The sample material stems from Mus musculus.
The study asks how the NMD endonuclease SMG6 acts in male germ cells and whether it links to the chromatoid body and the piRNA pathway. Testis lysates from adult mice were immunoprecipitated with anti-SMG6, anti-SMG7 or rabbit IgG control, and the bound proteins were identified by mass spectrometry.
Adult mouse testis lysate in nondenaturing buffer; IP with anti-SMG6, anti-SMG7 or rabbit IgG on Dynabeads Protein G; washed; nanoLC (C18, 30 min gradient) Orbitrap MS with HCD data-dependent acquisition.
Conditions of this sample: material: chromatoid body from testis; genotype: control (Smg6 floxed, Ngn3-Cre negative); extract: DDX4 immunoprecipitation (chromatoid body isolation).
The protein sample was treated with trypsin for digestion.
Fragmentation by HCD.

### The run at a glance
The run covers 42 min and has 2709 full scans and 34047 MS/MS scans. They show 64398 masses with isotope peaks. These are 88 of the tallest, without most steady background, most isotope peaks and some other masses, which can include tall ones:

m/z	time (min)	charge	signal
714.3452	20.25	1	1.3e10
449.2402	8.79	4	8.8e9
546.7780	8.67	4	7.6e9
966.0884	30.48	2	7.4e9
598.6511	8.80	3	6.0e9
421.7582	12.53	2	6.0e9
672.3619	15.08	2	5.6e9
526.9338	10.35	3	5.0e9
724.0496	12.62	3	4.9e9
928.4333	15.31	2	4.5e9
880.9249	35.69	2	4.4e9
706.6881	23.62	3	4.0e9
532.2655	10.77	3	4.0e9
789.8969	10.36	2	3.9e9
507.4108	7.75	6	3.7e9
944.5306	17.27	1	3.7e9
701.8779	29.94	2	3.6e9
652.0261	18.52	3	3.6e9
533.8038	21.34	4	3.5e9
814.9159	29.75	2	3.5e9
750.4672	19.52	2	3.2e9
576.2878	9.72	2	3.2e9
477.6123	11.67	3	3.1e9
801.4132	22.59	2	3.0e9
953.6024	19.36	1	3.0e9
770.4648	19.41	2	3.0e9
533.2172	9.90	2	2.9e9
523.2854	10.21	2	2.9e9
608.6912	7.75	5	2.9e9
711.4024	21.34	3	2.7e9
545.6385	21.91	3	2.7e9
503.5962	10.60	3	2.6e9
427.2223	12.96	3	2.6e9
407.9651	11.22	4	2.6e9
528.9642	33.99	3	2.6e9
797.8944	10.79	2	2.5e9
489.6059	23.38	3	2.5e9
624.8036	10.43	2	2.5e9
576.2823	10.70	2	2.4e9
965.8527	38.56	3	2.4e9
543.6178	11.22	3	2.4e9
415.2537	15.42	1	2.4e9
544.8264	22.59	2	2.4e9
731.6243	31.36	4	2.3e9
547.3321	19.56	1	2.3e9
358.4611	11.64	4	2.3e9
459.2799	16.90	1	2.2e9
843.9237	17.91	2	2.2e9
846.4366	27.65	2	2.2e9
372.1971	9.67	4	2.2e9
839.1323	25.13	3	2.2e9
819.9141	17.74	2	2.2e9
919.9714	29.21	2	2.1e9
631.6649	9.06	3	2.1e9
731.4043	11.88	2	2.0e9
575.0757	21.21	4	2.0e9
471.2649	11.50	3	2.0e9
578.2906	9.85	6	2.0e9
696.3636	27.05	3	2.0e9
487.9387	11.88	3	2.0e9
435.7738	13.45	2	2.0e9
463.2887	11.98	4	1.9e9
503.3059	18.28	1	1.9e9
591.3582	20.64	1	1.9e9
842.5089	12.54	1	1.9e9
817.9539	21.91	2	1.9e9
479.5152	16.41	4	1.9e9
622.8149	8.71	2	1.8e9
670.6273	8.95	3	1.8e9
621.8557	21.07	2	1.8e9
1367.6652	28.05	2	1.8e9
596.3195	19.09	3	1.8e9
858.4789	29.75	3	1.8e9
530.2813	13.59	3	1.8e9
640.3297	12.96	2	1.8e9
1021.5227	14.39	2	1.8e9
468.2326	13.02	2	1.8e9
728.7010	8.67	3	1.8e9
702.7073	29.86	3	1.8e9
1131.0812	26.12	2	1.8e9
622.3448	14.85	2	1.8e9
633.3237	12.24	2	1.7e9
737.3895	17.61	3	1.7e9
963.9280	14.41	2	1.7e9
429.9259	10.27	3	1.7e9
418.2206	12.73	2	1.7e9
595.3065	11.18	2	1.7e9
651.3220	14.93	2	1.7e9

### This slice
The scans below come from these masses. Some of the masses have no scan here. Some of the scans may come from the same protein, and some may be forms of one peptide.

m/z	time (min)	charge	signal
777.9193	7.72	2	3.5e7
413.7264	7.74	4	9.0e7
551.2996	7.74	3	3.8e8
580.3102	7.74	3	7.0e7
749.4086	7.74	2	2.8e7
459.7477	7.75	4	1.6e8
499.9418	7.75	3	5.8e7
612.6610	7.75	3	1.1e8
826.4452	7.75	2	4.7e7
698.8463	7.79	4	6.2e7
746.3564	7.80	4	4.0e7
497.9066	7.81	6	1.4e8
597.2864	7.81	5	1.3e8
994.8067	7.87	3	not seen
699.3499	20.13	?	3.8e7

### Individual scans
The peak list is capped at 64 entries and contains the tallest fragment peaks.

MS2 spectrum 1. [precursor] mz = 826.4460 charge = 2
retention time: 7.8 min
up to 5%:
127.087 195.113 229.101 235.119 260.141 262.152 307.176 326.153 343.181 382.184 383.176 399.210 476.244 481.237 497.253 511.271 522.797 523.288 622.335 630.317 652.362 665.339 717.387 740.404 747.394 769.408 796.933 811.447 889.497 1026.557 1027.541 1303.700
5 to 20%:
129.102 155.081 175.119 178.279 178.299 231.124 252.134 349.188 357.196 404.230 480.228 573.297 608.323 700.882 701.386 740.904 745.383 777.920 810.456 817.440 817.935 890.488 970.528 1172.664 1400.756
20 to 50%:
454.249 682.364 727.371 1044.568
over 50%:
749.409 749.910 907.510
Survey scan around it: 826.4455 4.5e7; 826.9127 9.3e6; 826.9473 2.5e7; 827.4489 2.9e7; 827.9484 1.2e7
Labelled peaks: a2 127.087 | b2 155.081 | y1 175.119 | int PP 195.113 | int PM 229.101 | int HP 235.119 | b3 252.134 | int MK 260.141 | y2 262.152 | int PPM 326.153 | b4 349.188 | int PMK 357.196 | y3-NH3 382.184 | int GPPM 383.176 | y3 399.210 | int PPMK 454.249 | b5 480.228 | b6 608.323 | y11^2 652.362 | y6-NH3 665.339 | y6 682.364 | y12^2 700.882 | y12^2+i 701.386 | a7 717.387 | b7-H2O 727.371 | y13-H2O^2 740.404 | b7 745.383 | y13^2 749.409 | y13^2+i 749.910 | y14-NH3^2 769.408 | y14^2 777.920 | y7 810.456 | parent-H2O^2 817.440 | parent-NH3^2 817.935 | y8-H2O 889.497 | y8-NH3 890.488 | y8 907.510 | b9 970.528 | y9-H2O 1026.557 | y9-NH3 1027.541 | y9 1044.568 | y10 1172.664 | y11 1303.700 | y12 1400.756
Putative peptide: PGPPMKHPKPSVHSR
Chance of being right: 0.99
From: Nuclear transition protein 2 (Tnp2, P11378)

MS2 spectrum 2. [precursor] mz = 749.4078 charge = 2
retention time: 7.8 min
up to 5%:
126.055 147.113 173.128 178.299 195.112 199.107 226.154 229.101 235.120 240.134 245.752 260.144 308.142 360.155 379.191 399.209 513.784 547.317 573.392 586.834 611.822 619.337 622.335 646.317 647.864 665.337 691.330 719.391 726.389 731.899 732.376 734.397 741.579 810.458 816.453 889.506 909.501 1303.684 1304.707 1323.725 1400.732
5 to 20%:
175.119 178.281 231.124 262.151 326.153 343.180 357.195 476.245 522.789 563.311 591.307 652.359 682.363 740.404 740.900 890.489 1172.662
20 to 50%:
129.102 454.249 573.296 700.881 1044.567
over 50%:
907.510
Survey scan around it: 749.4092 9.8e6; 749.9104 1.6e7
Relative to scan 1, the neutral mass is about 154.08 Da lighter. The two peak together, so the shorter may have broken off the longer in the ion source. The peaks in common include that scan's y3, y6, y7, y8, y9, y10, y11^2 and y12^2. Shifted by that mass: scan 1's b4 to 195.112 (b2 here), b5 to 326.153 (b3 here), b6 to 454.249 (b4 here), b7 to 591.307 (b5 here), b9 to 816.453 (b7 here).
Labelled peaks: y1 175.119 | b2 195.112 | int PK 226.154 | int PM 229.101 | int HP 235.120 | int MK 260.144 | y2 262.151 | b3-H2O 308.142 | b3 326.153 | int PMK 357.195 | y3 399.209 | b4 454.249 | y9-H2O^2 513.784 | y9^2 522.789 | a5 563.311 | b5-H2O 573.296 | y10^2 586.834 | b5 591.307 | y11^2 652.359 | y6-NH3 665.337 | y6 682.363 | y12^2 700.881 | parent-H2O^2 740.404 | parent-NH3^2 740.900 | y7 810.458 | b7 816.453 | y8-H2O 889.506 | y8-NH3 890.489 | y8 907.510 | y9 1044.567 | y10 1172.662
Putative peptide: PPMKHPKPSVHSR
Chance of being right: 0.99
From: Nuclear transition protein 2 (Tnp2, P11378)

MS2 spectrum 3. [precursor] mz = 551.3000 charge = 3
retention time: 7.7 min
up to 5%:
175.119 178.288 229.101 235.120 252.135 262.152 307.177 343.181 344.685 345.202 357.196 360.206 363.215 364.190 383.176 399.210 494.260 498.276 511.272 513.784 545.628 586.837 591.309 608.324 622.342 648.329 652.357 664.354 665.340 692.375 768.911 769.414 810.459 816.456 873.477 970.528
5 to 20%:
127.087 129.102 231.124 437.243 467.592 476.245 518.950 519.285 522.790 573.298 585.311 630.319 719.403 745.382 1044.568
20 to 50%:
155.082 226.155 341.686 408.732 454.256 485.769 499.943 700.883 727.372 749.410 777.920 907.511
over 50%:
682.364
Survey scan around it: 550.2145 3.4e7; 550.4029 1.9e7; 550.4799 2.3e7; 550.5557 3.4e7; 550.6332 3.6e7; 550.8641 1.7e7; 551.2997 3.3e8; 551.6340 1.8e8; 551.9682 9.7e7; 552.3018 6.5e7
Same neutral mass as scan 1, at another charge and at about the same time. The peaks in common include that scan's y6, y7, y8, y9, y11^2, y12^2, y13^2 and y14^2.
Labelled peaks: a2 127.087 | b2 155.082 | y1 175.119 | int PK 226.155 | int PM 229.101 | int HP 235.120 | b3 252.135 | y2 262.152 | y6^2 341.686 | int PMK 357.196 | int KHP 363.215 | b7-H2O^2 364.190 | int GPPM 383.176 | y3 399.210 | y8^2 454.256 | y12^3 467.592 | b9^2 485.769 | y4 498.276 | y13^3 499.943 | y9-H2O^2 513.784 | y14^3 518.950 | y14^3+i 519.285 | y9^2 522.790 | parent-NH3^3 545.628 | y5 585.311 | y10^2 586.837 | int PPMKH 591.309 | b6 608.324 | y11^2 652.357 | y6-H2O 664.354 | y6-NH3 665.340 | y6 682.364 | y12-NH3^2 692.375 | y12^2 700.883 | int PMKHPK 719.403 | b7-H2O 727.372 | b7 745.382 | y13^2 749.410 | y14-H2O^2 768.911 | y14-NH3^2 769.414 | y14^2 777.920 | y7 810.459 | y8 907.511 | b9 970.528 | y9 1044.568
Putative peptide: PGPPMKHPKPSVHSR
Chance of being right: 0.99
From: Nuclear transition protein 2 (Tnp2, P11378)

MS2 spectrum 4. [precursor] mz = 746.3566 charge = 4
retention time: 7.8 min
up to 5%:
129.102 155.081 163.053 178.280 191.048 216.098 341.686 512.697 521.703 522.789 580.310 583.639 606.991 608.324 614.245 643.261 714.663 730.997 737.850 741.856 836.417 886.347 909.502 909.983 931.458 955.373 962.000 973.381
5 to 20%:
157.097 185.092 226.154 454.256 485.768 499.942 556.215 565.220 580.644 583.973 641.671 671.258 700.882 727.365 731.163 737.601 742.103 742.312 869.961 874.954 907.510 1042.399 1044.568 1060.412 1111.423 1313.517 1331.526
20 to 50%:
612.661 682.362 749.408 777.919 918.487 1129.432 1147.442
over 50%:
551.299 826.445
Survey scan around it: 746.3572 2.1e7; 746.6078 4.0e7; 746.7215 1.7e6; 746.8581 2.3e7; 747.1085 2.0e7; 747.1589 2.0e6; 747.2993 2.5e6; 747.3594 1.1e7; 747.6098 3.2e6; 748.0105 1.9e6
Relative to scan 3, the neutral mass is about 1330.52 Da heavier. The peaks in common include scan 3's y8, y8^2, y9, y9^2, y12^2, y13^2, y13^3 and y14^2.
Labelled peaks: int PG 155.081 | int SP-CO 157.097 | a2 163.053 | int SP 185.092 | b2 191.048 | int SQ 216.098 | int PK 226.154 | y6^2 341.686 | y8^2 454.256 | y13^3 499.942 | b12-H2O^2 521.703 | y9^2 522.789 | y15^3 551.299 | b13-H2O^2 565.220 | y16^3 580.310 | y16^3+i 580.644 | int PGPPMK 608.324 | y17^3 612.661 | y18^3 641.671 | a7 643.261 | b7 671.258 | y6 682.362 | y12^2 700.882 | parent-H2O^4 741.856 | parent-NH3^4 742.103 | y13^2 749.408 | y14^2 777.919 | y15^2 826.445 | y16^2 869.961 | b10 886.347 | y8 907.510 | y17-NH3^2 909.983 | y17^2 918.487 | y28^3 931.458 | b11-H2O 955.373 | y18^2 962.000 | b11 973.381 | b12-H2O 1042.399 | y9 1044.568 | b12 1060.412 | b13-H2O 1129.432 | b13 1147.442 | b15-H2O 1313.517 | b15 1331.526
Putative peptide: SCSQAGHAGSSSSPSPGPPMKHPKPSVHSR
Chance of being right: 0.90
From: Nuclear transition protein 2 (Tnp2, P11378)

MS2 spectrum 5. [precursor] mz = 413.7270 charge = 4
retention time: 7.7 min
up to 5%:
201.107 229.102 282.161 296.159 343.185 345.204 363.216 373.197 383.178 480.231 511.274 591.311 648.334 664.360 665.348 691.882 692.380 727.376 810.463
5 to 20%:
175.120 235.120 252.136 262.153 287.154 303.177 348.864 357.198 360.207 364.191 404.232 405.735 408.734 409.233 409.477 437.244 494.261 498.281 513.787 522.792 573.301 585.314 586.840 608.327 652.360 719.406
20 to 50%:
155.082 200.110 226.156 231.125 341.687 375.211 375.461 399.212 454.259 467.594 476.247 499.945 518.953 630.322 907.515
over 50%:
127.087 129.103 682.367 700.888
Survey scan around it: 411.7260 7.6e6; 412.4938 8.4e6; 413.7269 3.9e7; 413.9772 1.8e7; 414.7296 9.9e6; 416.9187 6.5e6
Same neutral mass as scan 3, at another charge and at about the same time. The peaks in common include scan 3's y8^2, y9^2, y10^2, y11^2, y12^2, y12^3, y13^3 and y14^3.
Labelled peaks: a2 127.087 | b2 155.082 | y1 175.120 | y3^2 200.110 | int PM-CO 201.107 | int PK 226.156 | int PM 229.102 | int HP 235.120 | b3 252.136 | y2 262.153 | y8^3 303.177 | y6^2 341.687 | y9^3 348.864 | int PMK 357.198 | int KHP 363.216 | b7-H2O^2 364.191 | b7^2 373.197 | y13^4 375.211 | y13^4+i 375.461 | int GPPM 383.178 | y3 399.212 | y7^2 405.735 | parent-NH3^4 409.477 | y8^2 454.259 | y12^3 467.594 | b5 480.231 | int PMKH 494.261 | y4 498.281 | y13^3 499.945 | y9-H2O^2 513.787 | y14^3 518.953 | y9^2 522.792 | y5 585.314 | y10^2 586.840 | int PPMKH 591.311 | b6 608.327 | y11^2 652.360 | y6-H2O 664.360 | y6 682.367 | y12-H2O^2 691.882 | y12-NH3^2 692.380 | y12^2 700.888 | int PMKHPK 719.406 | b7-H2O 727.376 | y7 810.463 | y8 907.515
Putative peptide: PGPPMKHPKPSVHSR
Chance of being right: 0.99
From: Nuclear transition protein 2 (Tnp2, P11378)

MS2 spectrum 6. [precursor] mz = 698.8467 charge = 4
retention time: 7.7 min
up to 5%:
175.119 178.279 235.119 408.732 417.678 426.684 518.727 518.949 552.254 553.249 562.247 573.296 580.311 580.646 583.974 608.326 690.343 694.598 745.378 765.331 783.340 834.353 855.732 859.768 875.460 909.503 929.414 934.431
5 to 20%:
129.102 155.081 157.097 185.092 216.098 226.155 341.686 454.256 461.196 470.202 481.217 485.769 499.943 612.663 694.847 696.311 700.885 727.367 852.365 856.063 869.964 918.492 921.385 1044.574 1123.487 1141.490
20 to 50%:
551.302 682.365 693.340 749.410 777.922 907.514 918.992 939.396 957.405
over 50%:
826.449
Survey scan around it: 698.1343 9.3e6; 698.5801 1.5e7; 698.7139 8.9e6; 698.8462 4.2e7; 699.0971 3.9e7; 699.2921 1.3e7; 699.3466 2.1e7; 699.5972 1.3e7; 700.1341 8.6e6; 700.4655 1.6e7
Against scan 4, the neutral mass is about 190.04 Da lighter. The two peak together, so the shorter may have broken off the longer in the ion source. The peaks in common include that scan's y13^3, y14^2, y15^2, y15^3, y16^2, y16^3, y17^2 and y17^3. Shifted by that mass: scan 4's b7 to 481.217 (b5 here), b10 to 696.311 (b8 here), b11 to 783.340 (b9 here), b13 to 957.405 (b11 here), b15 to 1141.490 (b13 here).
Labelled peaks: int PG 155.081 | int SP-CO 157.097 | y1 175.119 | int SP 185.092 | b2 216.098 | int PK 226.155 | int HP 235.119 | y6^2 341.686 | b10-H2O^2 426.684 | y8^2 454.256 | b11-H2O^2 470.202 | b5 481.217 | y13^3 499.943 | b12-H2O^2 518.727 | y14^3 518.949 | y15^3 551.302 | b6 552.254 | b13-H2O^2 562.247 | y16^3 580.311 | y16^3+i 580.646 | int PGPPMK 608.326 | y17^3 612.663 | y6 682.365 | parent-NH3^4 694.598 | parent-NH3^4+i 694.847 | b8 696.311 | y12^2 700.885 | y13^2 749.410 | b9-H2O 765.331 | y14^2 777.922 | b9 783.340 | y15^2 826.449 | b10-H2O 852.365 | y26^3 859.768 | y16^2 869.964 | y8 907.514 | y17^2 918.492 | y17^2+i 918.992 | a11 929.414 | b20-H2O^2 934.431 | b11-H2O 939.396 | b11 957.405 | y9 1044.574 | b13-H2O 1123.487 | b13 1141.490
Putative peptide: SQAGHAGSSSSPSPGPPMKHPKPSVHSR
Chance of being right: 0.99
From: Nuclear transition protein 2 (Tnp2, P11378)

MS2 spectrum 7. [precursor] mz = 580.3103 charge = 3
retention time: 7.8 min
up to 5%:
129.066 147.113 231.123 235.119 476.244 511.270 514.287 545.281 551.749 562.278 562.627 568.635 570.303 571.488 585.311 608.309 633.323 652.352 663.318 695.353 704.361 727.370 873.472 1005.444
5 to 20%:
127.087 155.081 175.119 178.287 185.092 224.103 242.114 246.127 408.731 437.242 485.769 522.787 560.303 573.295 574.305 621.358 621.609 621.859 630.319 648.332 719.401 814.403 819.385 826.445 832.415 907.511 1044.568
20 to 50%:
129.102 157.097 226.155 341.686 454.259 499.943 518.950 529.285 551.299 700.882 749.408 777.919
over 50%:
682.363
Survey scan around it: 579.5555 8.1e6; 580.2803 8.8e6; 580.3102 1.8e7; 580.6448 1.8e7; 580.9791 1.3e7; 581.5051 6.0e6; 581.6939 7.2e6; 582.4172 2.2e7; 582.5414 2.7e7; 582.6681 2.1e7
Against scan 5, the neutral mass is about 87.03 Da heavier. The two peak together, so the shorter may have broken off the longer in the ion source. The peaks in common include scan 5's y6^2, y8, y8^2, y9^2, y11^2, y12^2, y13^3 and y14^3. Shifted by that mass: scan 5's b2 to 242.114 (b3 here), b6 to 695.353 (b7 here).
Labelled peaks: int PG-CO 127.087 | int PG 155.081 | a2 157.097 | y1 175.119 | b2 185.092 | b3-H2O 224.103 | int PK 226.155 | int HP 235.119 | b3 242.114 | y6^2 341.686 | y8^2 454.259 | y13^3 499.943 | y14^3 518.950 | y9^2 522.787 | b10^2 529.285 | y15^3 551.299 | parent-H2O^3 574.305 | y5 585.311 | y11^2 652.352 | y6 682.363 | b7 695.353 | y12^2 700.882 | int PMKHPK 719.401 | y13^2 749.408 | y14^2 777.919 | b8-H2O 814.403 | y15^2 826.445 | b8 832.415 | y8 907.511 | y9 1044.568
Putative peptide: SPGPPMKHPKPSVHSR
Chance of being right: 0.99
From: Nuclear transition protein 2 (Tnp2, P11378)

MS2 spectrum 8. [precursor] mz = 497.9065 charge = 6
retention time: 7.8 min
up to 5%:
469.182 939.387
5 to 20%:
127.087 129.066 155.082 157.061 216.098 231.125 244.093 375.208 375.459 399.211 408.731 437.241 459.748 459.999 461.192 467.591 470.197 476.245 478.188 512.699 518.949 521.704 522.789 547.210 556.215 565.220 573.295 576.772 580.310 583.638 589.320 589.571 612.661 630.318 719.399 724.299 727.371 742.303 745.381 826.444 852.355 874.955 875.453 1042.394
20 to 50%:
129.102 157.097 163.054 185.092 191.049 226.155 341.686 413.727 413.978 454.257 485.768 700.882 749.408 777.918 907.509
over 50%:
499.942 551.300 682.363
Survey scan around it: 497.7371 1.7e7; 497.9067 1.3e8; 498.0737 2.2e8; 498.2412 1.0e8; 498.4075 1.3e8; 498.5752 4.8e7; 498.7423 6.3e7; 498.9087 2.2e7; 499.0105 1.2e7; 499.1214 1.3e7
Same neutral mass as scan 4, in a different charge state and at about the same time. Shared peaks include scan 4's y12^2, y13^2, y13^3, y14^2, y15^2, y15^3, y16^3 and y17^3.
Labelled peaks: int PG-CO 127.087 | int AG 129.066 | int PG 155.082 | int SP-CO 157.097 | a2 163.054 | int SP 185.092 | b2 191.049 | int SQ 216.098 | int PK 226.155 | y6^2 341.686 | y3 399.211 | y8^2 454.257 | y12^3 467.591 | b11-H2O^2 478.188 | y13^3 499.942 | y14^3 518.949 | b12-H2O^2 521.704 | y9^2 522.789 | y15^3 551.300 | b13-H2O^2 565.220 | y16^3 580.310 | y17^3 612.661 | y6 682.363 | y12^2 700.882 | int PMKHPK 719.399 | y13^2 749.408 | y14^2 777.918 | y15^2 826.444 | y8 907.509 | b12-H2O 1042.394
Putative peptide: SCSQAGHAGSSSSPSPGPPMKHPKPSVHSR
Chance of being right: 0.90
From: Nuclear transition protein 2 (Tnp2, P11378)

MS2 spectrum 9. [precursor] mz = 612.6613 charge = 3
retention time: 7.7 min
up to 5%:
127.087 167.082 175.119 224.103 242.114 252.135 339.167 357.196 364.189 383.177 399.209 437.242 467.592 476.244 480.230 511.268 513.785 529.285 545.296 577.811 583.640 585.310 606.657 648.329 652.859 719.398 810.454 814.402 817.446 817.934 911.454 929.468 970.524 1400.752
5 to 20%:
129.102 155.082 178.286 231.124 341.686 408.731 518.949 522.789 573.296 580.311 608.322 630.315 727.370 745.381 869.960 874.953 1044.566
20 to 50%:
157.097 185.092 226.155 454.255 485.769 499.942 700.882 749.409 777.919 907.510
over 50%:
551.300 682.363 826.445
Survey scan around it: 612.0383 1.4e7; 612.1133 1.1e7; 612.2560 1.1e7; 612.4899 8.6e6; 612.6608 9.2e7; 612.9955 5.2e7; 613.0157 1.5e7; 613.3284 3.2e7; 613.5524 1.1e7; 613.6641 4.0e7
Relative to scan 7, the neutral mass is about 97.05 Da heavier. The two peak together, so the shorter may have broken off the longer in the ion source. The peaks in common include scan 7's y9, y9^2, y12^2, y13^2, y14^2, y14^3, y15^2 and y15^3. Moved by the same mass, divided by the ion's charge: scan 7's b3 to 339.167 (b4 here), b8 to 929.468 (b9 here), b10^2 to 577.811 (b11^2 here).
Labelled peaks: int PG-CO 127.087 | int PG 155.082 | a2 157.097 | b2-H2O 167.082 | y1 175.119 | b2 185.092 | int SPG-H2O 224.103 | int PK 226.155 | int SPG 242.114 | int PGP 252.135 | b4 339.167 | y6^2 341.686 | int PMK 357.196 | int GPPM 383.177 | y3 399.209 | y8^2 454.255 | int PGPPM 480.230 | y9-H2O^2 513.785 | y14^3 518.949 | y9^2 522.789 | y15^3 551.300 | b11^2 577.811 | y16^3 580.311 | y5 585.310 | parent-H2O^3 606.657 | int PGPPMK 608.322 | y6 682.363 | y12^2 700.882 | int PMKHPK 719.398 | y13^2 749.409 | y14^2 777.919 | y7 810.454 | y15-H2O^2 817.446 | y15-NH3^2 817.934 | y15^2 826.445 | y16^2 869.960 | y8 907.510 | b9-H2O 911.454 | b9 929.468 | y9 1044.566 | y12 1400.752
Putative peptide: PSPGPPMKHPKPSVHSR
Chance of being right: 0.99
From: Nuclear transition protein 2 (Tnp2, P11378)

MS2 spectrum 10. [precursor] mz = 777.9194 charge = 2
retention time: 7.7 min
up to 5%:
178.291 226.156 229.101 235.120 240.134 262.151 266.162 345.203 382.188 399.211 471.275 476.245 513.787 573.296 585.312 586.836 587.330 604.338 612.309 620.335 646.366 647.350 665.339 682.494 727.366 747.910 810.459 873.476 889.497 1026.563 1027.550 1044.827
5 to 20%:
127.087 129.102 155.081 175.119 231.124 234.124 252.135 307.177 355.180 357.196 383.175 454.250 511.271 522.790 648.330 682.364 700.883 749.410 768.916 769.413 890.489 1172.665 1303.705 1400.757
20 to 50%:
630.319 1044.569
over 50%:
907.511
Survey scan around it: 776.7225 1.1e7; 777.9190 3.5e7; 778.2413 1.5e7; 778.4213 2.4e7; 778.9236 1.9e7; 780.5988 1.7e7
Against scan 2, the neutral mass is about 57.02 Da heavier. The two peak together, so the shorter may have broken off the longer in the ion source. Shared peaks include that scan's y6, y7, y8, y9, y9^2, y10, y10^2 and y12^2. Moved by the same mass: scan 2's b2 to 252.135 (b3 here), b3 to 383.175 (b4 here), b4 to 511.271 (b5 here), b5 to 648.330 (b6 here), b7 to 873.476 (b8 here).
Labelled peaks: a2 127.087 | b2 155.081 | y1 175.119 | int PK 226.156 | int PM 229.101 | b3-H2O 234.124 | int HP 235.120 | b3 252.135 | y2 262.151 | int KH 266.162 | a4 355.180 | int PMK 357.196 | b4 383.175 | y3 399.211 | int PPMK 454.250 | b5 511.271 | y9-H2O^2 513.787 | y9^2 522.790 | y5 585.312 | y10^2 586.836 | a6 620.335 | b6-H2O 630.319 | int PKPSVH 646.366 | b12^2 647.350 | b6 648.330 | y6-NH3 665.339 | y6 682.364 | y12^2 700.883 | b7-H2O 727.366 | y13^2 749.410 | parent-H2O^2 768.916 | parent-NH3^2 769.413 | y7 810.459 | b8 873.476 | y8-H2O 889.497 | y8-NH3 890.489 | y8 907.511 | y9-H2O 1026.563 | y9-NH3 1027.550 | y9 1044.569 | y10 1172.665 | y11 1303.705 | y12 1400.757
Putative peptide: GPPMKHPKPSVHSR
Chance of being right: 0.99
From: Nuclear transition protein 2 (Tnp2, P11378)

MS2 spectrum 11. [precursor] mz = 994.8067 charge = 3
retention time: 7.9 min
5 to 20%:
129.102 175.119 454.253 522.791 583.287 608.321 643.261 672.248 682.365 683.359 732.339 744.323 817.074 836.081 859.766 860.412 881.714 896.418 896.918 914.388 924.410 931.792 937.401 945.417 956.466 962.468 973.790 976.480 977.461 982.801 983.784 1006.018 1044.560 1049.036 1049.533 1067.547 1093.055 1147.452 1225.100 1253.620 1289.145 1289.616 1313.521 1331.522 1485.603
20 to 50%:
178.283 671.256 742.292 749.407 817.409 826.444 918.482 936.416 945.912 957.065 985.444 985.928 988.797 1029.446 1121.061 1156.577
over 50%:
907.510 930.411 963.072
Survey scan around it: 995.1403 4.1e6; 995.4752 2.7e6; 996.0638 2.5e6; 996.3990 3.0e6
The same neutral mass as scan 4, at another charge and at about the same time. The peaks in common include scan 4's y6, y8, y8^2, y9, y9^2, y13^2, y15^2 and y17^2.
Labelled peaks: y1 175.119 | y8^2 454.253 | y9^2 522.791 | int PGPPMK 608.321 | a7 643.261 | b7 671.256 | y6 682.365 | b8 742.292 | y13^2 749.407 | y15^2 826.444 | y8 907.510 | y17^2 918.482 | parent-H2O^3 988.797 | b22-H2O^2 1029.446 | y9 1044.560 | y20^2 1049.036 | y20^2+i 1049.533 | y22^2 1121.061 | b13 1147.452 | y23^2 1156.577 | y24^2 1225.100 | y25^2 1253.620 | y26^2 1289.145 | b15-H2O 1313.521 | b15 1331.522 | b17 1485.603
Putative peptide: SCSQAGHAGSSSSPSPGPPMKHPKPSVHSR
Chance of being right: 0.90
From: Nuclear transition protein 2 (Tnp2, P11378)

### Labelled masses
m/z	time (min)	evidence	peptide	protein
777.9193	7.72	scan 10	GPPMKHPKPSVHSR	Tnp2
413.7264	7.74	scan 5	PGPPMKHPKPSVHSR	Tnp2
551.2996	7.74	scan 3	PGPPMKHPKPSVHSR	Tnp2
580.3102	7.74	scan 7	SPGPPMKHPKPSVHSR	Tnp2
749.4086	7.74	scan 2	PPMKHPKPSVHSR	Tnp2
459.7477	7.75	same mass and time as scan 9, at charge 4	PSPGPPMKHPKPSVHSR	Tnp2
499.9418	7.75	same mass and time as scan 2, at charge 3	PPMKHPKPSVHSR	Tnp2
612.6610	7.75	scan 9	PSPGPPMKHPKPSVHSR	Tnp2
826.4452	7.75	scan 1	PGPPMKHPKPSVHSR	Tnp2
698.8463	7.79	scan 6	SQAGHAGSSSSPSPGPPMKHPKPSVHSR	Tnp2
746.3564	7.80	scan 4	SCSQAGHAGSSSSPSPGPPMKHPKPSVHSR	Tnp2
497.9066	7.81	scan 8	SCSQAGHAGSSSSPSPGPPMKHPKPSVHSR	Tnp2
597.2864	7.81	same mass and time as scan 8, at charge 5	SCSQAGHAGSSSSPSPGPPMKHPKPSVHSR	Tnp2
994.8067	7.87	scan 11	SCSQAGHAGSSSSPSPGPPMKHPKPSVHSR	Tnp2
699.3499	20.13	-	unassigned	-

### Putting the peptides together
- Scans 1, 2, 3, 4, 5, 6, 7, 8, 9, 10 and 11: 7 peptides of Nuclear transition protein 2 (Tnp2, P11378). These scans cover residues 40-69 of its 117 residues.